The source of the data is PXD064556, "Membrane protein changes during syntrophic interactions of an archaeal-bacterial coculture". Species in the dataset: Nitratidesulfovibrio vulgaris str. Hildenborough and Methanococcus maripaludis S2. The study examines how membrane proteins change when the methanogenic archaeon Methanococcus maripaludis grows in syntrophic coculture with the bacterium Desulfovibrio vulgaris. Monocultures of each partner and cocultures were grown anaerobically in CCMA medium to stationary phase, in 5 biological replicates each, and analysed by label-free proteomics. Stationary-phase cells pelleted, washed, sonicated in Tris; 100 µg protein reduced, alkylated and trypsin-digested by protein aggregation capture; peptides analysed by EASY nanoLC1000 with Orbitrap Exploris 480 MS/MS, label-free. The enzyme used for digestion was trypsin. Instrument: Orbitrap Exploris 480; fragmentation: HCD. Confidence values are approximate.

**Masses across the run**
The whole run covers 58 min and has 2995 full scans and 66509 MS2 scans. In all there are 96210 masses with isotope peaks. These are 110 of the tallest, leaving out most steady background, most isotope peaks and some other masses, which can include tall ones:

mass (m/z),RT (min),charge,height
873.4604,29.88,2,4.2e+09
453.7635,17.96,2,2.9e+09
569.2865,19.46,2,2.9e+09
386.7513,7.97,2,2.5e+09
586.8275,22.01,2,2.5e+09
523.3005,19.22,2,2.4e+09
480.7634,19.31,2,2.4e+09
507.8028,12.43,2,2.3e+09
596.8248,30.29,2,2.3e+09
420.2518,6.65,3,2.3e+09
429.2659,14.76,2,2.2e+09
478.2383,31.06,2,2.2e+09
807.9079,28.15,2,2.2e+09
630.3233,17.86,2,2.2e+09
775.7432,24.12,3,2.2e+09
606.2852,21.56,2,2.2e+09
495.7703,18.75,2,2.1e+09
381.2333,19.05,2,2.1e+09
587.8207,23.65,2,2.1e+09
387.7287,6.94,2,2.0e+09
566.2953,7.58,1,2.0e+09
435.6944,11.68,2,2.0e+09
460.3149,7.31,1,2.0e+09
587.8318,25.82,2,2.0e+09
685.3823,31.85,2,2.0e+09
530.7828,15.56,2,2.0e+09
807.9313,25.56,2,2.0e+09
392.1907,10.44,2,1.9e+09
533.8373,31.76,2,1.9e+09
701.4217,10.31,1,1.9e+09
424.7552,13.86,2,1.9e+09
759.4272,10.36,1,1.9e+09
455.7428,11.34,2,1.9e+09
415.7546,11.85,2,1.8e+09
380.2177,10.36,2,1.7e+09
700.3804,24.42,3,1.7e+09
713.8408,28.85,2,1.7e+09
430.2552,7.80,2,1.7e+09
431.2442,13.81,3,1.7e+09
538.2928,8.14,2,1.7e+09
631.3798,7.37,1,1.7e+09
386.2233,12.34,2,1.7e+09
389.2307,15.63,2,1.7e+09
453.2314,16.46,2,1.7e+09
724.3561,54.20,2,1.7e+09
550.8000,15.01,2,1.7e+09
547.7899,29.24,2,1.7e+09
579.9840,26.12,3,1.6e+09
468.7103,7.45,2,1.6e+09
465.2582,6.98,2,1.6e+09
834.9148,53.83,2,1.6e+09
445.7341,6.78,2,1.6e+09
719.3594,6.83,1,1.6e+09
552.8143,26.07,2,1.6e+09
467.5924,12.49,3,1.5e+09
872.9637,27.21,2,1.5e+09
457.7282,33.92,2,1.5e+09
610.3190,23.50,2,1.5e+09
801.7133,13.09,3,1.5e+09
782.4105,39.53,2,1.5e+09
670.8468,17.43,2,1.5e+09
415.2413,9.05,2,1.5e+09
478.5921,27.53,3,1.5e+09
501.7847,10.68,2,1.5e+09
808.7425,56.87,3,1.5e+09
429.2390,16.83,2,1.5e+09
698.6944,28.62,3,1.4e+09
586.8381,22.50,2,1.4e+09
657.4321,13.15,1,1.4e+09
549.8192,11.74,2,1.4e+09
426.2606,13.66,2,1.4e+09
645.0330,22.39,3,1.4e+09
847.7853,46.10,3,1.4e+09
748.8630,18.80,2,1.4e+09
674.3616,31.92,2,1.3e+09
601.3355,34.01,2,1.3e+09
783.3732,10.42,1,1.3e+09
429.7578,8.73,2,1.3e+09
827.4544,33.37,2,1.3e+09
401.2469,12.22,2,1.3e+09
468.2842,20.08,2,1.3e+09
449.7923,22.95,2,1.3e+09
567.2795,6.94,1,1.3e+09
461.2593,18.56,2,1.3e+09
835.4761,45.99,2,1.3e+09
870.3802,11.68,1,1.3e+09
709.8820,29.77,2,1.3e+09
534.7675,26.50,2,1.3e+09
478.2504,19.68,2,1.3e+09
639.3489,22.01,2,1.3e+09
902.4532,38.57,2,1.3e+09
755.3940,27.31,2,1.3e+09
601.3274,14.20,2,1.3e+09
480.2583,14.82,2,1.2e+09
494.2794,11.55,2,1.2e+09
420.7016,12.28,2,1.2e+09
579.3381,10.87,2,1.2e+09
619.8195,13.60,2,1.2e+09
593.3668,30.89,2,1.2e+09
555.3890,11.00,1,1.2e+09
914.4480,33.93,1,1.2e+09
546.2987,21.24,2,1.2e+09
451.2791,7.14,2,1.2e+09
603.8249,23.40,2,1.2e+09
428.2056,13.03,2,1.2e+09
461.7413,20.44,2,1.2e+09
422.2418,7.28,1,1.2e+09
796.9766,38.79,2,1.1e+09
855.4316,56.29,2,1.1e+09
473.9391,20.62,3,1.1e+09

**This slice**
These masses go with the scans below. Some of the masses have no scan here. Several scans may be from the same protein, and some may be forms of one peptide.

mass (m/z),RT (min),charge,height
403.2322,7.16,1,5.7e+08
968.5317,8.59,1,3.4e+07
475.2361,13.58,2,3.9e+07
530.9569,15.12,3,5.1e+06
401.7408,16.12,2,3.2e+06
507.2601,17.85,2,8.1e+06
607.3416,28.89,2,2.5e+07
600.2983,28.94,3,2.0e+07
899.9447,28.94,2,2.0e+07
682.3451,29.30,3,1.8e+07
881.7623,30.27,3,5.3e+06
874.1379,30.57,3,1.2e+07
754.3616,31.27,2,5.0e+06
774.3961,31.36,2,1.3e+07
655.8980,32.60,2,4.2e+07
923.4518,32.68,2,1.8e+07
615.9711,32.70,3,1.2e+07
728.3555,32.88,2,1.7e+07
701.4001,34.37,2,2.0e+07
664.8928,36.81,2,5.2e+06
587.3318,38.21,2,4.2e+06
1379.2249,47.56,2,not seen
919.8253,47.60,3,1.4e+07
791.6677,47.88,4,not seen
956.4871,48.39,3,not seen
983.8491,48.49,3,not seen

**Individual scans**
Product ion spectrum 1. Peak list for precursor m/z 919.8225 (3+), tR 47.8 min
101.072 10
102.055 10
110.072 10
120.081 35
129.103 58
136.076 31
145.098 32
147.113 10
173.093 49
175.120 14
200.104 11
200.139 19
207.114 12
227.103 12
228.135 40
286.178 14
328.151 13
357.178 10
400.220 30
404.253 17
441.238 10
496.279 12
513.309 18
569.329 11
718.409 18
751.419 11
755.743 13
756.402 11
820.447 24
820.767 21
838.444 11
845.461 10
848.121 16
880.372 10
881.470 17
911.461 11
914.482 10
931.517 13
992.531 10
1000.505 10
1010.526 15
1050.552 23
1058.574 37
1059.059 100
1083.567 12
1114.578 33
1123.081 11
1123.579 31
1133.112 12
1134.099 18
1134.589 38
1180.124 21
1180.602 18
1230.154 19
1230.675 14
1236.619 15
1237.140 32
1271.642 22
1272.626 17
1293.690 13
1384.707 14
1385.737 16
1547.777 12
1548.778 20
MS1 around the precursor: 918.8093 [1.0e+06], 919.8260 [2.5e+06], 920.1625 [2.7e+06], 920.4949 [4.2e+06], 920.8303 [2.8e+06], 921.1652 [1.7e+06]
Shortlist:
1) TALNIEPETIKYLFNEYSNISAVK - almost certain
Assigned peaks: y1+ at 147.113, y4+ at 404.253, y7+ at 718.409, y8+ at 881.470, y8++ at 441.238, y9+ at 1010.526, y11+ at 1271.642, y12+ at 1384.707, y13+ at 1547.777, y14++ at 838.444, y19++ at 1123.081, y21++ at 1236.619, b2+ at 173.093, b3+ at 286.178, b4+ at 400.220, b5+ at 513.309, y1-H2O+ at 129.103, y19-NH3++ at 1114.578, b5-NH3+ at 496.279, a2+ at 145.098, PET internal at 328.151, NIE internal at 357.178, PETIK internal at 569.329, imm E at 102.055, imm F at 120.081, imm Y at 136.076, y13+ isotope at 1548.778

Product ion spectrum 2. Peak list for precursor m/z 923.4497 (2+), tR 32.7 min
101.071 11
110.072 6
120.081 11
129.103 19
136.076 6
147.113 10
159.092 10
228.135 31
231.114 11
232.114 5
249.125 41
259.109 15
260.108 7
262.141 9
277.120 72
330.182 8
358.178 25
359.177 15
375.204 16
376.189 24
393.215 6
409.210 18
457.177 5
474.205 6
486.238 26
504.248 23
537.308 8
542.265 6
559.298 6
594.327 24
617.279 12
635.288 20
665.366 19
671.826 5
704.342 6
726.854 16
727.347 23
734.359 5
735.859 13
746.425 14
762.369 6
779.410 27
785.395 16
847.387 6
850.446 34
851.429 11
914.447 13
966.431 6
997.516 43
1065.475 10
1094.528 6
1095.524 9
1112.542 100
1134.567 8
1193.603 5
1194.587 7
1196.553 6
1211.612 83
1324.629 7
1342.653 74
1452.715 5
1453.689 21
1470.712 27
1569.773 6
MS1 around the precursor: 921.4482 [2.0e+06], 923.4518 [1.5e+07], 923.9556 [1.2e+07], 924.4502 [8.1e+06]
Shortlist:
1) EFVQMVDFANAGKFDK - almost certain
Assigned peaks: y1+ at 147.113, y2+ at 262.141, y3+ at 409.210, y4+ at 537.308, y5+ at 594.327, y6+ at 665.366, y7+ at 779.410, y8+ at 850.446, y9+ at 997.516, y10+ at 1112.542, y11+ at 1211.612, y12+ at 1342.653, y12++ at 671.826, y13+ at 1470.712, y13++ at 735.859, y14+ at 1569.773, y14++ at 785.395, b2+ at 277.120, b3+ at 376.189, b4+ at 504.248, b5+ at 635.288, b6+ at 734.359, y1-H2O+ at 129.103, y10-H2O+ at 1094.528, y10-NH3+ at 1095.524, y11-H2O+ at 1193.603, y11-NH3+ at 1194.587, y13-NH3+ at 1453.689, y13-H2O++ at 726.854, y13-NH3++ at 727.347, b2-H2O+ at 259.109, b3-H2O+ at 358.178, b4-H2O+ at 486.238, b5-H2O+ at 617.279, a2+ at 249.125, p-H2O++ at 914.447, VQ internal at 228.135, QM-CO internal at 232.114, QM internal at 260.108, VQM internal at 359.177, FVQ internal at 375.204, QMVD internal at 474.205, imm Q at 101.071, imm F at 120.081

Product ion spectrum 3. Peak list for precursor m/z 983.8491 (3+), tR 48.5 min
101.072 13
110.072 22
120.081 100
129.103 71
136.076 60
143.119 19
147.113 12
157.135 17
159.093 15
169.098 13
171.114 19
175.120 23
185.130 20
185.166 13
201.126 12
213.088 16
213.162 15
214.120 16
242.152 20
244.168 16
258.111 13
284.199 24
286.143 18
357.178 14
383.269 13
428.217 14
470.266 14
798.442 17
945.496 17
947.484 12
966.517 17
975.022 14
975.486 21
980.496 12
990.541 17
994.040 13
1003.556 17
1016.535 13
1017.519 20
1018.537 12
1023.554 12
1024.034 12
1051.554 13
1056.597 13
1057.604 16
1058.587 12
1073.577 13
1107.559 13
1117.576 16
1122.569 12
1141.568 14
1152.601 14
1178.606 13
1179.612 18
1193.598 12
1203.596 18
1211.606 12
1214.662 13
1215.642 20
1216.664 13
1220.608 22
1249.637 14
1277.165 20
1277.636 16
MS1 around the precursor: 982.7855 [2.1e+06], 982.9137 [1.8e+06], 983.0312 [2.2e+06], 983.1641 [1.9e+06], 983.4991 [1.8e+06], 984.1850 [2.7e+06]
Shortlist: unidentified

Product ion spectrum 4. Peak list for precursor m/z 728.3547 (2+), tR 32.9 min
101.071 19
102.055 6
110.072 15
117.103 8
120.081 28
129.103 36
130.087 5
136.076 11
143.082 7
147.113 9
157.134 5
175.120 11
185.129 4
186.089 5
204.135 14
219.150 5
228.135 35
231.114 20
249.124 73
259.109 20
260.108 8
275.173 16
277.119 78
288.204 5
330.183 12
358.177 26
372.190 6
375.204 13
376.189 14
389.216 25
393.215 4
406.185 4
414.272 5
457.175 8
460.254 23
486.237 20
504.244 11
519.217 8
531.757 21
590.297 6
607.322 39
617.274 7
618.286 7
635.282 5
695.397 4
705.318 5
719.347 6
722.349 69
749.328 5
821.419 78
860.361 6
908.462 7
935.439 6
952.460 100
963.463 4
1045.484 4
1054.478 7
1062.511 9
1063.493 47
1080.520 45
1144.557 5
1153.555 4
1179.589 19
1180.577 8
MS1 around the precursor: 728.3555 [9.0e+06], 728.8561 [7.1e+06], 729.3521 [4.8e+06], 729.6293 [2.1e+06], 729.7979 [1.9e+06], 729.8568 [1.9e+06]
Compared with scan 2, this peptide measures about 390.19 Da lighter. The peaks in common include that scan's b2+, b3+, b4+ and y1+. Moved by the same mass: scan 2's y5+ to 204.135 (y2+ here), y6+ to 275.173 (y3+ here), y7+ to 389.216 (y4+ here), y8+ to 460.254 (y5+ here), y9+ to 607.322 (y6+ here).
Shortlist:
1) EFVQMVDFANAGK - almost certain
Assigned peaks: y1+ at 147.113, y2+ at 204.135, y3+ at 275.173, y4+ at 389.216, y5+ at 460.254, y6+ at 607.322, y7+ at 722.349, y8+ at 821.419, y9+ at 952.460, y10+ at 1080.520, y11+ at 1179.589, y11++ at 590.297, b2+ at 277.119, b3+ at 376.189, b4+ at 504.244, y1-H2O+ at 129.103, y1-NH3+ at 130.087, y4-NH3+ at 372.190, y7-NH3+ at 705.318, y9-NH3+ at 935.439, y10-H2O+ at 1062.511, y10-NH3+ at 1063.493, y10-H2O++ at 531.757, b2-H2O+ at 259.109, b3-H2O+ at 358.177, b4-H2O+ at 486.237, b5-H2O+ at 617.274, a1+ at 102.055, a2+ at 249.124, p-H2O++ at 719.347, AN internal at 186.089, VQ internal at 228.135, QM internal at 260.108, FVQ internal at 375.204, imm Q at 101.071, imm F at 120.081

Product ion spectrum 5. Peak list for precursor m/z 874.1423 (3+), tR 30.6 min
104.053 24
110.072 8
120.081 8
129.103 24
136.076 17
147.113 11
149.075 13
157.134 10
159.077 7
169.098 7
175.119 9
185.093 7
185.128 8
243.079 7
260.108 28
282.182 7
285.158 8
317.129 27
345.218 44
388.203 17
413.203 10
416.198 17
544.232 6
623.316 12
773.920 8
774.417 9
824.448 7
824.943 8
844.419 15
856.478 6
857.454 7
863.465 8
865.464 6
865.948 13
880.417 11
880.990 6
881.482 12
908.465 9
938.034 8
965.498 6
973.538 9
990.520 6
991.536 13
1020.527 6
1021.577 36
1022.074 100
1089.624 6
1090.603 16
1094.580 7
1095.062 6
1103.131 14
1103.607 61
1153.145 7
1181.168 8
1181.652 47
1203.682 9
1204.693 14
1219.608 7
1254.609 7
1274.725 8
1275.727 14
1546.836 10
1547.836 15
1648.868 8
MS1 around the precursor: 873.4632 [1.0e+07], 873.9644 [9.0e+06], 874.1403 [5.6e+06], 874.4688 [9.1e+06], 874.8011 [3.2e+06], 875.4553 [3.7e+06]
Shortlist:
1) MQGVYPAIITPLKENKVDYDGLR - almost certain
Assigned peaks: y1+ at 175.119, y3+ at 345.218, y5+ at 623.316, y8+ at 965.498, y13+ at 1546.836, y13++ at 773.920, y14++ at 824.448, y15++ at 880.990, y18++ at 1021.577, b2+ at 260.108, b3+ at 317.129, b4+ at 416.198, y19-NH3++ at 1094.580, b2-NH3+ at 243.079, b18-H2O++ at 990.520, a4+ at 388.203, PAI internal at 282.182, QGV internal at 285.158, imm M at 104.053, imm Y at 136.076, y13++ isotope at 774.417, y14++ isotope at 824.943, y13+ isotope at 1547.836

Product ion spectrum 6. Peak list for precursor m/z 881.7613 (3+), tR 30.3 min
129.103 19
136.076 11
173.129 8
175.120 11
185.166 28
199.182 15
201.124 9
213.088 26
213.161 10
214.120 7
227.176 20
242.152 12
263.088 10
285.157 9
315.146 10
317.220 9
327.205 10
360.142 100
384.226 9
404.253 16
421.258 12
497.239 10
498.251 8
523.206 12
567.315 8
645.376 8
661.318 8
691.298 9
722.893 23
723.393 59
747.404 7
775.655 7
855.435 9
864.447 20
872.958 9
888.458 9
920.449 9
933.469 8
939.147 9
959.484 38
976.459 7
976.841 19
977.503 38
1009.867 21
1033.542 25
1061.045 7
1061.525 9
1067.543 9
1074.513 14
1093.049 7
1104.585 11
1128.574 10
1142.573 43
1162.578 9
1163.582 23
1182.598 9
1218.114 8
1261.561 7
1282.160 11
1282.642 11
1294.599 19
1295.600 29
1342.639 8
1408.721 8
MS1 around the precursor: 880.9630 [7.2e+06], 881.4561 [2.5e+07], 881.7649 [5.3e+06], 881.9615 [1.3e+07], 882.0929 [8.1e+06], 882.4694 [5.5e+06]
Shortlist:
1) VTEEEEKMGLDLAEHKLPAYPDE - highly likely
Assigned peaks: y2+ at 263.088, y3+ at 360.142, y4+ at 523.206, y6+ at 691.298, b2+ at 201.124, b11+ at 1261.561, b16++ at 920.449, b19++ at 1061.045, b20++ at 1142.573, a2+ at 173.129, imm Y at 136.076

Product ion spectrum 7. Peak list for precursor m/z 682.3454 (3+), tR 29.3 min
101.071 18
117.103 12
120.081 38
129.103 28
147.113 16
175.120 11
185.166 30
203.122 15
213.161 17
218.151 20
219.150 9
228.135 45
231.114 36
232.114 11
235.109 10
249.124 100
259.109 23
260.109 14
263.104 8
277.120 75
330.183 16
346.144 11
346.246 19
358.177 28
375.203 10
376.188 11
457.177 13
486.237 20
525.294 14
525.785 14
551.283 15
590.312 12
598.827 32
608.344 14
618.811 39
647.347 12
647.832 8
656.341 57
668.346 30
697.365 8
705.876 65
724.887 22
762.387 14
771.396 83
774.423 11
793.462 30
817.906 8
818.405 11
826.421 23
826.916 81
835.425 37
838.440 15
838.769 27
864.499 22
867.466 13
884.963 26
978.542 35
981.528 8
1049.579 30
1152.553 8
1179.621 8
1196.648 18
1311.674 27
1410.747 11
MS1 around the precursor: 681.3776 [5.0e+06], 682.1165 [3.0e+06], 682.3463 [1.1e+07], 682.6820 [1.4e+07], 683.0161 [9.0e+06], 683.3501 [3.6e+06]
Compared with scan 2, this peptide measures about 199.13 Da heavier. Shared peaks include scan 2's b2+, b3+ and y1+. Moved by the same mass: scan 2's y3+ to 608.344 (y5+ here), y5+ to 793.462 (y7+ here), y6+ to 864.499 (y8+ here), y7+ to 978.542 (y9+ here), y8+ to 1049.579 (y10+ here).
Shortlist:
1) EFVQMVDFANAGKFDKAK - almost certain
Assigned peaks: y1+ at 147.113, y2+ at 218.151, y3+ at 346.246, y5+ at 608.344, y7+ at 793.462, y8+ at 864.499, y9+ at 978.542, y10+ at 1049.579, y10++ at 525.294, y11+ at 1196.648, y11++ at 598.827, y12+ at 1311.674, y12++ at 656.341, y13+ at 1410.747, y13++ at 705.876, y14++ at 771.396, y15++ at 835.425, y16++ at 884.963, b2+ at 277.120, b3+ at 376.188, y1-H2O+ at 129.103, y11-NH3+ at 1179.621, y11-NH3++ at 590.312, y12-NH3++ at 647.832, y13-NH3++ at 697.365, y14-H2O++ at 762.387, y15-H2O++ at 826.421, y15-NH3++ at 826.916, b2-H2O+ at 259.109, b3-H2O+ at 358.177, b4-H2O+ at 486.237, a2+ at 249.124, VQ internal at 228.135, QM-CO internal at 232.114, DF-CO internal at 235.109, QM internal at 260.109, DF internal at 263.104, MVD internal at 346.144, FVQ internal at 375.203, imm Q at 101.071, imm F at 120.081

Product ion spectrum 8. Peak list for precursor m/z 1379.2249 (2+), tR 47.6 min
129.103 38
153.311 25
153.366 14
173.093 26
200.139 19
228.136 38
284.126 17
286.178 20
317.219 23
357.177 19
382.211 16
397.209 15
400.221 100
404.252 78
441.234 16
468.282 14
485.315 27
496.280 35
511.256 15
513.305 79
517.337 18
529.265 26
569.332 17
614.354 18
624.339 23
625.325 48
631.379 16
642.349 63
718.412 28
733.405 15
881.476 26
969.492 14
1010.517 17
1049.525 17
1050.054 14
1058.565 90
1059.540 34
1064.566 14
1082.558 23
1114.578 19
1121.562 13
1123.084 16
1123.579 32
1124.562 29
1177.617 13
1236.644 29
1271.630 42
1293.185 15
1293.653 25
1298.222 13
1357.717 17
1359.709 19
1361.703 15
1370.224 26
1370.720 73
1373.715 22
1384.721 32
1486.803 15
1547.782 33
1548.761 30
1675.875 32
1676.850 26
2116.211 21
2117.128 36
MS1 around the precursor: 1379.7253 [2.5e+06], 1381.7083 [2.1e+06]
Same neutral mass as scan 1, at another charge and at about the same time. The peaks in common include scan 1's y7+, y8+, y9+, y11+, y12+, y13+, y19++ and y21++.
Shortlist:
1) TALNIEPETIKYLFNEYSNISAVK - almost certain
Assigned peaks: y3+ at 317.219, y4+ at 404.252, y5+ at 517.337, y6+ at 631.379, y7+ at 718.412, y8+ at 881.476, y9+ at 1010.517, y10+ at 1124.562, y11+ at 1271.630, y12+ at 1384.721, y13+ at 1547.782, y14+ at 1675.875, y18++ at 1058.565, y19++ at 1123.084, y21++ at 1236.644, y22++ at 1293.185, b2+ at 173.093, b3+ at 286.178, b4+ at 400.221, b5+ at 513.305, b6+ at 642.349, b9+ at 969.492, y1-H2O+ at 129.103, y6-NH3+ at 614.354, b4-H2O+ at 382.211, b5-NH3+ at 496.280, b6-H2O+ at 624.339, b6-NH3+ at 625.325, b10-H2O+ at 1064.566, p-H2O++ at 1370.224, p-NH3++ at 1370.720, LN-CO internal at 200.139, LN internal at 228.136, NIE internal at 357.177, PETI internal at 441.234, PETIK internal at 569.332, y19++ isotope at 1123.579

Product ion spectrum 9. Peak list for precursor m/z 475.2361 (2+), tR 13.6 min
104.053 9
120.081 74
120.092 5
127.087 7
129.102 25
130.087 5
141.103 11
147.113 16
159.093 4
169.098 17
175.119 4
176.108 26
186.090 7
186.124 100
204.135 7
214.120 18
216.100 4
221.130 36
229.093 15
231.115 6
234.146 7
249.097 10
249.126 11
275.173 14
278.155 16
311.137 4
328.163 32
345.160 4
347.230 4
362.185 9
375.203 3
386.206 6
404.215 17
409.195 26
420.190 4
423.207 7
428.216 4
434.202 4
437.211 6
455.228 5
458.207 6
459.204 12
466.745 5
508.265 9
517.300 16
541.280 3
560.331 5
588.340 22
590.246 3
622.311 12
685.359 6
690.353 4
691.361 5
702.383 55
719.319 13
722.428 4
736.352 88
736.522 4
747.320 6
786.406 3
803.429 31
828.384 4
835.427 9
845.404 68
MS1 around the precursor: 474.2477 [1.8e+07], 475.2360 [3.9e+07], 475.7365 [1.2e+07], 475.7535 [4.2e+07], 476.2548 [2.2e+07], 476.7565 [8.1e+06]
Shortlist:
1) NVNNVMMK - almost certain
Assigned peaks: y1+ at 147.113, y2+ at 278.155, y3+ at 409.195, y4+ at 508.265, y5+ at 622.311, y6+ at 736.352, y7+ at 835.427, b2+ at 214.120, b3+ at 328.163, b5+ at 541.280, y1-H2O+ at 129.102, y1-NH3+ at 130.087, y6-NH3+ at 719.319, b3-NH3+ at 311.137, a2+ at 186.124, NVM internal at 345.160, NNVM internal at 459.204, imm M at 104.053
Likely interfering peptide: FTNAIEAGK, 2+, precursor 475.75. Ions: y2+ at 204.135, b2+ at 249.126, y3+ at 275.173, y4+ at 404.215, y5+ at 517.300, y6+ at 588.340, y7+ at 702.383, y8+ at 803.429

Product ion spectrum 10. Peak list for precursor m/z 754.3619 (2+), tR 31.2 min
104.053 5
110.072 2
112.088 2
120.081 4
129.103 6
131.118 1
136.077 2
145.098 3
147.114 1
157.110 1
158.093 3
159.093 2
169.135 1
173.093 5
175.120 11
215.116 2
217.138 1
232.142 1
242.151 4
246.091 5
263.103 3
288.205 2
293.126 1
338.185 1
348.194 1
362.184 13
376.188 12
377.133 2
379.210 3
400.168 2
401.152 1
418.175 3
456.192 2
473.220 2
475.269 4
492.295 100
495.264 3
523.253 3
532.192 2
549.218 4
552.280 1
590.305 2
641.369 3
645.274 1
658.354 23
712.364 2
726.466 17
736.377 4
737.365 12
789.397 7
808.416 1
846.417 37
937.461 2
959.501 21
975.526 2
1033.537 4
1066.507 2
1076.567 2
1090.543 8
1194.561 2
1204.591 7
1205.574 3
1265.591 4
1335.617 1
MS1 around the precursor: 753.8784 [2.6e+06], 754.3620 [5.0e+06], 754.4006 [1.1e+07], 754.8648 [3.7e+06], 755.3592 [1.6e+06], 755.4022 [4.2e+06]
Shortlist:
1) TAMNMLGMPSGELR - almost certain
Assigned peaks: y1+ at 175.120, y2+ at 288.205, y6+ at 658.354, y7+ at 789.397, y8+ at 846.417, y9+ at 959.501, y10+ at 1090.543, y11+ at 1204.591, y12+ at 1335.617, b2+ at 173.093, b4+ at 418.175, b5+ at 549.218, y1-H2O+ at 157.110, y1-NH3+ at 158.093, b4-H2O+ at 400.168, b4-NH3+ at 401.152, b5-NH3+ at 532.192, b6-NH3+ at 645.274, a2+ at 145.098, MNM internal at 377.133, imm M at 104.053, imm R-NH3 at 112.088

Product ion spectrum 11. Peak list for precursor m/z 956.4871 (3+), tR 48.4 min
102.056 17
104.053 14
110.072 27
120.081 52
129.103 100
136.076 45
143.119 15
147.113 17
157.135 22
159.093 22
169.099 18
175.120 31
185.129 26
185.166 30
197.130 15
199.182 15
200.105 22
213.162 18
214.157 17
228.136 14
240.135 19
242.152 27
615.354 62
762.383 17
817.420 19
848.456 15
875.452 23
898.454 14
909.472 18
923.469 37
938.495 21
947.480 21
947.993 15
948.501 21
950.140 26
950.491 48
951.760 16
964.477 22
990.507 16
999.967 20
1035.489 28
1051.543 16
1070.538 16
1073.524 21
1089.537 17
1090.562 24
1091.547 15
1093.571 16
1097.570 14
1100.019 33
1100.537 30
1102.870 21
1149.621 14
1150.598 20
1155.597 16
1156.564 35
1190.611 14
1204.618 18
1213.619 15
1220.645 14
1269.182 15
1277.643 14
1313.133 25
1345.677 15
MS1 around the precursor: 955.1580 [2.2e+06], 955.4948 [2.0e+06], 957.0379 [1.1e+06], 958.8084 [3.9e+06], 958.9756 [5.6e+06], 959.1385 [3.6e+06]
Shortlist: unidentified

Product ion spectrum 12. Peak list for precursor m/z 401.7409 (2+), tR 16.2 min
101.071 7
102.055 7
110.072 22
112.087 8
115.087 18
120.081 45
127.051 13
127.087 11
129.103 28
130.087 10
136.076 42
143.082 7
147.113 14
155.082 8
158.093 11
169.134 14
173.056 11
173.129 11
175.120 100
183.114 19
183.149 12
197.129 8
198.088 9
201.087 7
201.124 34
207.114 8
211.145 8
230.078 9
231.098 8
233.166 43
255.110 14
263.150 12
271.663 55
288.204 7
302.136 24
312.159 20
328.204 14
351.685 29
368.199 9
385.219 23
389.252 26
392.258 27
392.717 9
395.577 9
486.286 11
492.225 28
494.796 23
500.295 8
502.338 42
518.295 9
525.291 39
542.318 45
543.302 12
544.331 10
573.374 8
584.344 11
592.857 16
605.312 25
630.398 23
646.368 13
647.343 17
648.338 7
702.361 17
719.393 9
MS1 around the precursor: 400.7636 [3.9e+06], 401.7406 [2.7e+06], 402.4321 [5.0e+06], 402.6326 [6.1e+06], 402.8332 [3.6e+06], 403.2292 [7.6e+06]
Shortlist: unassigned

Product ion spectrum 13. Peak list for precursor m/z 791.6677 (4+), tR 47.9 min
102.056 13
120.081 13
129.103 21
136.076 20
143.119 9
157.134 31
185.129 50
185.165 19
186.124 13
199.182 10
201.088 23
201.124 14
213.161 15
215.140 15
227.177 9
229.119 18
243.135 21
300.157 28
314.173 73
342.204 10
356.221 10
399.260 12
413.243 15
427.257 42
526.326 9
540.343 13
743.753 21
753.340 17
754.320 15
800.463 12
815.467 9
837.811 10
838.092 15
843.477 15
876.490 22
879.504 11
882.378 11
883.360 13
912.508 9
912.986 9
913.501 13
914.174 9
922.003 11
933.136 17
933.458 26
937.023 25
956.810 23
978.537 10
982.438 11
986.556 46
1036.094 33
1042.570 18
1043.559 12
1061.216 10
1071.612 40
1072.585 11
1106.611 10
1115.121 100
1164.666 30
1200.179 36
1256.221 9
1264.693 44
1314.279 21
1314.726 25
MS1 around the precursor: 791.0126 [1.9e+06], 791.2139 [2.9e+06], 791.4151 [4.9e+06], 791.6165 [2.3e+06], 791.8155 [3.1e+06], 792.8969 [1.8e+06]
Shortlist: no peptide assigned

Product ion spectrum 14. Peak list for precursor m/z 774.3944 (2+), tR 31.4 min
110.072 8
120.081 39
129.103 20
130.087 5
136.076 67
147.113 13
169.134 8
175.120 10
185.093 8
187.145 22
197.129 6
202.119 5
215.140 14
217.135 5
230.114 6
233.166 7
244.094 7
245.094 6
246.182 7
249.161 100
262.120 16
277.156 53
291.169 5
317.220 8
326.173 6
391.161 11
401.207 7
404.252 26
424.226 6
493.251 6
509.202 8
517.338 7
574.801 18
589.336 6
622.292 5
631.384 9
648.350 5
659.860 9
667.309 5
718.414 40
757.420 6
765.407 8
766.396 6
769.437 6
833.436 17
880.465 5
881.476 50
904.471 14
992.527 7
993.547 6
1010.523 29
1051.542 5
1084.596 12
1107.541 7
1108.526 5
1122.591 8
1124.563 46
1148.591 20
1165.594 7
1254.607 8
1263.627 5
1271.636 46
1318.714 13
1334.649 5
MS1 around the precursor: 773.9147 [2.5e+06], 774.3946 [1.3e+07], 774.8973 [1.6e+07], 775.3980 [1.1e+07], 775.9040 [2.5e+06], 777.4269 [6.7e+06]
Against scan 8, the neutral mass is about 1209.66 Da lighter. Recurring here: that scan's y4+, y5+, y6+, y7+, y8+, y9+, y10+ and y11+.
Shortlist:
1) YLFNEYSNISAVK - almost certain
Assigned peaks: y1+ at 147.113, y2+ at 246.182, y3+ at 317.220, y4+ at 404.252, y5+ at 517.338, y6+ at 631.384, y7+ at 718.414, y8+ at 881.476, y9+ at 1010.523, y10+ at 1124.563, y11+ at 1271.636, b2+ at 277.156, b3+ at 424.226, b5+ at 667.309, y1-H2O+ at 129.103, y1-NH3+ at 130.087, y10-NH3+ at 1107.541, y11-NH3+ at 1254.607, a2+ at 249.161, NE internal at 244.094, FN internal at 262.120, FNE internal at 391.161, imm F at 120.081, imm Y at 136.076

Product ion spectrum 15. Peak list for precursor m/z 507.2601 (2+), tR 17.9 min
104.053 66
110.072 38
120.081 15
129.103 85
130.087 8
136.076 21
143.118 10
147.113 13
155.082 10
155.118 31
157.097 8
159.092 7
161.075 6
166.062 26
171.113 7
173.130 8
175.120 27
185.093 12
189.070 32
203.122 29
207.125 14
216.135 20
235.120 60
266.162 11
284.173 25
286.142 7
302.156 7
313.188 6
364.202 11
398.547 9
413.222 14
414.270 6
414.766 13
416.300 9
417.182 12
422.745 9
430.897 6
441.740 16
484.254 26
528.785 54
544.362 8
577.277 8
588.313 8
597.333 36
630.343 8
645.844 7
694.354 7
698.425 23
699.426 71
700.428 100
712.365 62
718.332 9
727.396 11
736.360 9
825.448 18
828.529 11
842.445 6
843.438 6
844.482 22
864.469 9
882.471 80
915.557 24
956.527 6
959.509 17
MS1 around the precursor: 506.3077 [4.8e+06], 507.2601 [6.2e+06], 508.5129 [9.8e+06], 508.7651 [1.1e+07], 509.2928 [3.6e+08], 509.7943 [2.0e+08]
Shortlist:
1) MGLDLAEHK - almost certain
Assigned peaks: y1+ at 147.113, y2+ at 284.173, y4+ at 484.254, y5+ at 597.333, y6+ at 712.365, y7+ at 825.448, y8+ at 882.471, y8++ at 441.740, b2+ at 189.070, b3+ at 302.156, b4+ at 417.182, y1-H2O+ at 129.103, y1-NH3+ at 130.087, y2-H2O+ at 266.162, y6-H2O+ at 694.354, y8-H2O+ at 864.469, a2+ at 161.075, GLD internal at 286.142, imm M at 104.053, imm H at 110.072
Likely interfering peptide: VMPHPDGGWQIKR, 3+, precursor 507.60. Ions: y1+ at 175.120, y3+ at 416.300, y4+ at 544.362, y7+ at 844.482, y8+ at 959.509

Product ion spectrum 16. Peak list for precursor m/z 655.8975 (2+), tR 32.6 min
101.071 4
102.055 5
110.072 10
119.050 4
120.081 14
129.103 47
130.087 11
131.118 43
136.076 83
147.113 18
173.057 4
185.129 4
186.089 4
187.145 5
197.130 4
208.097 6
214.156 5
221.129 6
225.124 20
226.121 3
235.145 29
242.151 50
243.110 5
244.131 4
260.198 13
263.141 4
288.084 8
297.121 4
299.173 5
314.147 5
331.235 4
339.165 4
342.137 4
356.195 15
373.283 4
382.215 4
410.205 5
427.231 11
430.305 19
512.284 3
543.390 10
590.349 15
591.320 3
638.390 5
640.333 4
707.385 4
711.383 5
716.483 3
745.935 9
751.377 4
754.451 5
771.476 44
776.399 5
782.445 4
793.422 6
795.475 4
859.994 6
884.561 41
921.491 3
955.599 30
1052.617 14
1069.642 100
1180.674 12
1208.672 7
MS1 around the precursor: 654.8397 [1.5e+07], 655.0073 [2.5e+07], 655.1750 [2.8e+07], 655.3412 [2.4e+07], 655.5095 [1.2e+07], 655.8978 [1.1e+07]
Shortlist:
1) LQNALNNLGLLK - almost certain
Assigned peaks: y1+ at 147.113, y2+ at 260.198, y3+ at 373.283, y4+ at 430.305, y5+ at 543.390, y7+ at 771.476, y8+ at 884.561, y9+ at 955.599, y10+ at 1069.642, b2+ at 242.151, b3+ at 356.195, b4+ at 427.231, y1-H2O+ at 129.103, y1-NH3+ at 130.087, y7-NH3+ at 754.451, y10-NH3+ at 1052.617, y11-NH3+ at 1180.674, b2-NH3+ at 225.124, b3-NH3+ at 339.165, b4-NH3+ at 410.205, b7-NH3+ at 751.377, b9-NH3+ at 921.491, a2+ at 214.156, AL internal at 185.129, NA internal at 186.089, QN internal at 243.110, NAL internal at 299.173, QNA internal at 314.147, imm Q at 101.071

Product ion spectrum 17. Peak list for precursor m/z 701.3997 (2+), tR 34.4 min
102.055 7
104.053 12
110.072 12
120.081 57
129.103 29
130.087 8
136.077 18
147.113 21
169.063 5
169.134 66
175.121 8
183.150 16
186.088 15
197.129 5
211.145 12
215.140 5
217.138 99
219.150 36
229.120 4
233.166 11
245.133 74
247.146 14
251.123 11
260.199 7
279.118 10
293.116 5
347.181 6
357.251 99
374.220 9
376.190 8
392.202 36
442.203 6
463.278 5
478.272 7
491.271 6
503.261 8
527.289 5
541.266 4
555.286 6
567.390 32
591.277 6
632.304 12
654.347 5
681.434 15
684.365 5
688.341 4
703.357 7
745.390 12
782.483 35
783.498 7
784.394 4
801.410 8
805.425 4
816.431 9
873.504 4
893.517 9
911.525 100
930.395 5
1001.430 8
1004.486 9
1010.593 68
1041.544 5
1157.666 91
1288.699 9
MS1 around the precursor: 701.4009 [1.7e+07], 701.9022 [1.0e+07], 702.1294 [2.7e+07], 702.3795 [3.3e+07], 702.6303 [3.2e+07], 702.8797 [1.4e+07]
Shortlist:
1) LMFVETNPIPIK - almost certain
Assigned peaks: y1+ at 147.113, y2+ at 260.199, y3+ at 357.251, y5+ at 567.390, y6+ at 681.434, y7+ at 782.483, y8+ at 911.525, y9+ at 1010.593, y10+ at 1157.666, y11+ at 1288.699, b2+ at 245.133, b3+ at 392.202, b4+ at 491.271, y1-H2O+ at 129.103, y1-NH3+ at 130.087, y8-H2O+ at 893.517, b6-H2O+ at 703.357, a2+ at 217.138, a4+ at 463.278, PI-CO internal at 183.150, PI internal at 211.145, FV-CO internal at 219.150, VE internal at 229.120, FV internal at 247.146, MF-CO internal at 251.123, MF internal at 279.118, FVE internal at 376.190, imm E at 102.055, imm M at 104.053, imm F at 120.081
Likely interfering peptide: SDAYGHGLEAVGMALEAEGAR, 3+, precursor 702.00. Ions: y1+ at 175.121, y5+ at 503.261, y6+ at 632.304, y7+ at 745.390, b9+ at 930.395, y10+ at 1004.486

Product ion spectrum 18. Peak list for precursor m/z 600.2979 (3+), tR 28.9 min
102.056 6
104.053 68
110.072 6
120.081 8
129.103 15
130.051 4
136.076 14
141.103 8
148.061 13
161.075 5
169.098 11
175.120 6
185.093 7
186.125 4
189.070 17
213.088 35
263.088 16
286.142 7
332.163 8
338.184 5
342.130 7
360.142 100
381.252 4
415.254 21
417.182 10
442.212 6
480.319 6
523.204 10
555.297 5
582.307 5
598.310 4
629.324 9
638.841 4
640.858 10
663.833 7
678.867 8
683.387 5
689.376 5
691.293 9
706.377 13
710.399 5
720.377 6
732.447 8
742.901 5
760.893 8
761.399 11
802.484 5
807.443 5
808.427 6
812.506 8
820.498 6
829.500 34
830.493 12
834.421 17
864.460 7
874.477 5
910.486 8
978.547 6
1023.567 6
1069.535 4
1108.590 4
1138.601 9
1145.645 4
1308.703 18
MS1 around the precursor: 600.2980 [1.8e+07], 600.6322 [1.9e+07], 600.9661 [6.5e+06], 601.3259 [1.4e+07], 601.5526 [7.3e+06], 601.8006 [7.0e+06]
Relative to scan 15, the neutral mass is about 785.37 Da heavier. The peaks in common include scan 15's b2+ and b4+. Moved by the same mass, divided by the ion's charge: that scan's y2+ to 1069.535 (y9+ here), y8++ to 834.421 (y15++ here).
Shortlist:
1) MGLDLAEHKLPAYPDE - almost certain
Assigned peaks: y1+ at 148.061, y2+ at 263.088, y3+ at 360.142, y4+ at 523.204, y6+ at 691.293, y9+ at 1069.535, y15++ at 834.421, b2+ at 189.070, b4+ at 417.182, b10+ at 1108.590, b12++ at 638.841, b13++ at 720.377, y1-H2O+ at 130.051, y3-H2O+ at 342.130, a2+ at 161.075, PA-CO internal at 141.103, PA internal at 169.098, PD-CO internal at 185.093, PD internal at 213.088, GLD internal at 286.142, PAY internal at 332.163, imm E at 102.056, imm M at 104.053, imm H at 110.072, imm Y at 136.076

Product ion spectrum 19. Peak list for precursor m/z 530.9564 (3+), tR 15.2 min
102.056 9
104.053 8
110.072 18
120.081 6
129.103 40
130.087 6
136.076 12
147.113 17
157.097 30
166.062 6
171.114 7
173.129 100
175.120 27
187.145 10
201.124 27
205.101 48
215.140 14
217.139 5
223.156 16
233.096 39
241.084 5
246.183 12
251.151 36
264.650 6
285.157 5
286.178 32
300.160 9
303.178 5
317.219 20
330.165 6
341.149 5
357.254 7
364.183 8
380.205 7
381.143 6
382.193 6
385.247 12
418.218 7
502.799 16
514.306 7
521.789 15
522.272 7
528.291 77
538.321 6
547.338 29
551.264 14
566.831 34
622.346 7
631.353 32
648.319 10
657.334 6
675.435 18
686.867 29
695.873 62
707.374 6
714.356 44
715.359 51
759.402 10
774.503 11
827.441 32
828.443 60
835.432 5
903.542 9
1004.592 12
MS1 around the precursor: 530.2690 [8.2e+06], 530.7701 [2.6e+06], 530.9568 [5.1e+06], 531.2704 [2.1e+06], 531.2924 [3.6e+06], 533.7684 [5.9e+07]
Shortlist:
1) SLEEGATEVKPFKR - almost certain
Assigned peaks: y1+ at 175.120, y4+ at 547.338, y5+ at 675.435, y6+ at 774.503, y7+ at 903.542, y8+ at 1004.592, y8++ at 502.799, y9++ at 538.321, y10++ at 566.831, y11++ at 631.353, y12++ at 695.873, b2+ at 201.124, b3+ at 330.165, y11-H2O++ at 622.346, y12-H2O++ at 686.867, a2+ at 173.129, imm E at 102.056, imm F at 120.081
Likely interfering peptide: TMLGEPGAAGR, 2+, precursor 530.27. Ions: b2+ at 233.096, y3+ at 303.178, y6+ at 528.291, y7+ at 657.334, y8+ at 714.356, y9+ at 827.441

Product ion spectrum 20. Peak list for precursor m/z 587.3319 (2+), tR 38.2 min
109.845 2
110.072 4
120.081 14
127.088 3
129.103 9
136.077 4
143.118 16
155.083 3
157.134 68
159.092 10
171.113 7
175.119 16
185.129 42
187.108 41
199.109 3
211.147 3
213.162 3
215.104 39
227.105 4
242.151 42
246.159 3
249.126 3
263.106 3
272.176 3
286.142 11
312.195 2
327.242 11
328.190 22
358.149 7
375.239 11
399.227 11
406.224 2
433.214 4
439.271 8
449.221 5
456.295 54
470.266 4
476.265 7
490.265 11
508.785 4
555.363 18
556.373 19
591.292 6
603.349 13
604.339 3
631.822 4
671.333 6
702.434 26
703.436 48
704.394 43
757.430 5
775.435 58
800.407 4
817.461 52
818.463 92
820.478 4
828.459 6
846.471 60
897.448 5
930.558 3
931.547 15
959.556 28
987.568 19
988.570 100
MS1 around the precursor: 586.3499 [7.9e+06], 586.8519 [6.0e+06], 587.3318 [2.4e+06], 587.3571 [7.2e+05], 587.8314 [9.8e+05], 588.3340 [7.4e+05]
Shortlist:
1) DVLAATLDSLR - almost certain
Assigned peaks: y1+ at 175.119, y3+ at 375.239, y4+ at 490.265, y5+ at 603.349, y6+ at 704.394, y7+ at 775.435, y8+ at 846.471, y9+ at 959.556, b2+ at 215.104, b3+ at 328.190, b4+ at 399.227, b5+ at 470.266, y7-H2O+ at 757.430, y8-H2O+ at 828.459, a2+ at 187.108
Likely interfering peptide: ALGLDFVPLAR, 2+, precursor 586.35. Ions: b2+ at 185.129, b3+ at 242.151, y2+ at 246.159, y4+ at 456.295, y5+ at 555.363, y6+ at 702.434, y7+ at 817.461, y9+ at 987.568

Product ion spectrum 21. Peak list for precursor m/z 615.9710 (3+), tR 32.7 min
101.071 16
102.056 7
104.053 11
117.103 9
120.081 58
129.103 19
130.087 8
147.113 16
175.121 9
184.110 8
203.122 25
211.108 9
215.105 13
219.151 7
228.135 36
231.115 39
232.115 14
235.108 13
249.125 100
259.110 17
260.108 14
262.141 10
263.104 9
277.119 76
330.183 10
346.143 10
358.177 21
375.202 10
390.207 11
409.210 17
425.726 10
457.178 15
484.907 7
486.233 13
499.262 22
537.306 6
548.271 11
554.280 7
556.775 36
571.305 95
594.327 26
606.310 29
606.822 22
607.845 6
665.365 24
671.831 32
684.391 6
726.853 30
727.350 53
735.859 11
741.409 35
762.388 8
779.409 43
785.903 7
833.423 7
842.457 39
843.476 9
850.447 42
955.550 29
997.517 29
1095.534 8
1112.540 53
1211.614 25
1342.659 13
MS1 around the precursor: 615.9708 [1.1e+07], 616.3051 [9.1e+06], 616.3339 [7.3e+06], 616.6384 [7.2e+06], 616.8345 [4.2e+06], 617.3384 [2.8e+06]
The same neutral mass as scan 2, in a different charge state and at about the same time. Recurring here: scan 2's y7+, y8+, y9+, y10+, y11+, y12+, y12++ and y13++.
Shortlist:
1) EFVQMVDFANAGKFDK - almost certain
Assigned peaks: y1+ at 147.113, y2+ at 262.141, y3+ at 409.210, y4+ at 537.306, y5+ at 594.327, y6+ at 665.365, y7+ at 779.409, y7++ at 390.207, y8+ at 850.447, y8++ at 425.726, y9+ at 997.517, y9++ at 499.262, y10+ at 1112.540, y10++ at 556.775, y11+ at 1211.614, y11++ at 606.310, y12+ at 1342.659, y12++ at 671.831, y13++ at 735.859, b2+ at 277.119, y1-H2O+ at 129.103, y1-NH3+ at 130.087, y7-NH3+ at 762.388, y8-NH3+ at 833.423, y13-H2O++ at 726.853, y13-NH3++ at 727.350, b2-H2O+ at 259.110, b3-H2O+ at 358.177, b4-H2O+ at 486.233, a1+ at 102.056, a2+ at 249.125, VD internal at 215.105, VQ internal at 228.135, QM-CO internal at 232.115, DF-CO internal at 235.108, QM internal at 260.108, DF internal at 263.104, MVD internal at 346.143, FVQ internal at 375.202, imm Q at 101.071, imm M at 104.053, imm F at 120.081
Likely interfering peptide: FELTGIPPAMR, 2+, precursor 616.33. Ions: y1+ at 175.121, b5+ at 548.271, y5+ at 571.305, y6+ at 684.391, y7+ at 741.409, y8+ at 842.457, y9+ at 955.550

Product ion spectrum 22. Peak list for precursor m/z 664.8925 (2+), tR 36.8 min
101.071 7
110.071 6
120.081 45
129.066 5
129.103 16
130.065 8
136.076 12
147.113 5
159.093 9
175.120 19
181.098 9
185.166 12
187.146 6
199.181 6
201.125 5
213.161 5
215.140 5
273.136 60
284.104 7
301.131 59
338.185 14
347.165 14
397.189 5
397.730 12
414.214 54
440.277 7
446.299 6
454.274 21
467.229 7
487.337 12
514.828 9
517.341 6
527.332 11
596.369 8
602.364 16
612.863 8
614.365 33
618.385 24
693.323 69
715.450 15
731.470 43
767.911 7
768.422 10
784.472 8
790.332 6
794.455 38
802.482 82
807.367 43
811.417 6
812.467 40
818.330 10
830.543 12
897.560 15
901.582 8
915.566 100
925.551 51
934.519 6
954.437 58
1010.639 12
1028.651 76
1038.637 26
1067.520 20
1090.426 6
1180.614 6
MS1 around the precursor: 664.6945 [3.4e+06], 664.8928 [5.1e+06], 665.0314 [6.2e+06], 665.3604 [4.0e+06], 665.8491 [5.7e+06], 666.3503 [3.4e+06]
Shortlist:
1) NWLLSLDALKR - almost certain
Assigned peaks: y1+ at 175.120, y4+ at 487.337, y5+ at 602.364, y6+ at 715.450, y7+ at 802.482, y8+ at 915.566, y9+ at 1028.651, y9++ at 514.828, b2+ at 301.131, b3+ at 414.214, y7-H2O+ at 784.472, y8-H2O+ at 897.560, y9-H2O+ at 1010.639, b2-NH3+ at 284.104, b3-NH3+ at 397.189, a2+ at 273.136, LS internal at 201.125, imm W at 159.093
Likely interfering peptide: RGVTLSPTLLFNPEEYR, 3+, precursor 664.69. Ions: y2+ at 338.185, y3+ at 467.229, b5+ at 527.332, b6+ at 614.365, y5+ at 693.323, y6+ at 807.367, b8+ at 812.467, b9+ at 925.551, y7+ at 954.437, b10+ at 1038.637, y8+ at 1067.520

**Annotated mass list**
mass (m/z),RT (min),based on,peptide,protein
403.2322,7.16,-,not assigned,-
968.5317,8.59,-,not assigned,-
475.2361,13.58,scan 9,NVNNVMMK,Ammonium transporter (A0A8T4CNN4)
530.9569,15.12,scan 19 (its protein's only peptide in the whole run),SLEEGATEVKPFKR,Beta-lactamase-like:ATP/GTP-binding site motif A (P-loop) (Q6LXH0) (rests on one peptide)
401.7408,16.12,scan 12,not assigned,-
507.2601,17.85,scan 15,MGLDLAEHK,Ammonium transporter (A0A8T4CNN4)
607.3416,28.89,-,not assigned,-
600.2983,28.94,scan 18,MGLDLAEHKLPAYPDE,Ammonium transporter (A0A8T4CNN4)
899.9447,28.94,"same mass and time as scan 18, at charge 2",MGLDLAEHKLPAYPDE,Ammonium transporter (A0A8T4CNN4)
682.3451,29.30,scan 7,EFVQMVDFANAGKFDKAK,dapA
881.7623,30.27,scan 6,VTEEEEKMGLDLAEHKLPAYPDE,Ammonium transporter (A0A8T4CNN4)
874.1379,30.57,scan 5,MQGVYPAIITPLKENKVDYDGLR,dapA
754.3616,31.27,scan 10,TAMNMLGMPSGELR,dapA
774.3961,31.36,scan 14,YLFNEYSNISAVK,dapA
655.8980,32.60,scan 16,LQNALNNLGLLK,dapA
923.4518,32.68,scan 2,EFVQMVDFANAGKFDK,dapA
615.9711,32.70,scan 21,EFVQMVDFANAGKFDK,dapA
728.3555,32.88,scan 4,EFVQMVDFANAGK,dapA
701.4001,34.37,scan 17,LMFVETNPIPIK,dapA
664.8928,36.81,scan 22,NWLLSLDALKR,"Glycosyl transferase, group 2 family protein (Q729J7)"
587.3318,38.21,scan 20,DVLAATLDSLR,"Glycosyl transferase, group 2 family protein (Q729J7)"
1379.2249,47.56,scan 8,TALNIEPETIKYLFNEYSNISAVK,dapA
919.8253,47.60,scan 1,TALNIEPETIKYLFNEYSNISAVK,dapA
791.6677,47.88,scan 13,not assigned,-
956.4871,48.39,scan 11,not assigned,-
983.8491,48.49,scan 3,not assigned,-

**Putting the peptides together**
- Scans 1, 2, 4, 5, 7, 8, 10, 14, 16, 17 and 21: 9 peptides of 4-hydroxy-tetrahydrodipicolinate synthase (dapA, Q6LZP8, Methanococcus maripaludis). These scans cover residues 1-23, 137-160, 210-227, 239-264 and 278-289 of its 289 residues.
- Scans 6, 9, 15 and 18: 4 peptides of Ammonium transporter (HNP85_001500, A0A8T4CNN4, Methanococcus maripaludis). These scans cover residues 55-62 and 386-408 of its 408 residues.
- Scans 20 and 22: 2 peptides of Glycosyl transferase, group 2 family protein (DVU_2353, Q729J7, Nitratidesulfovibrio vulgaris). These scans cover residues 320-330 and 381-391 of its 602 residues.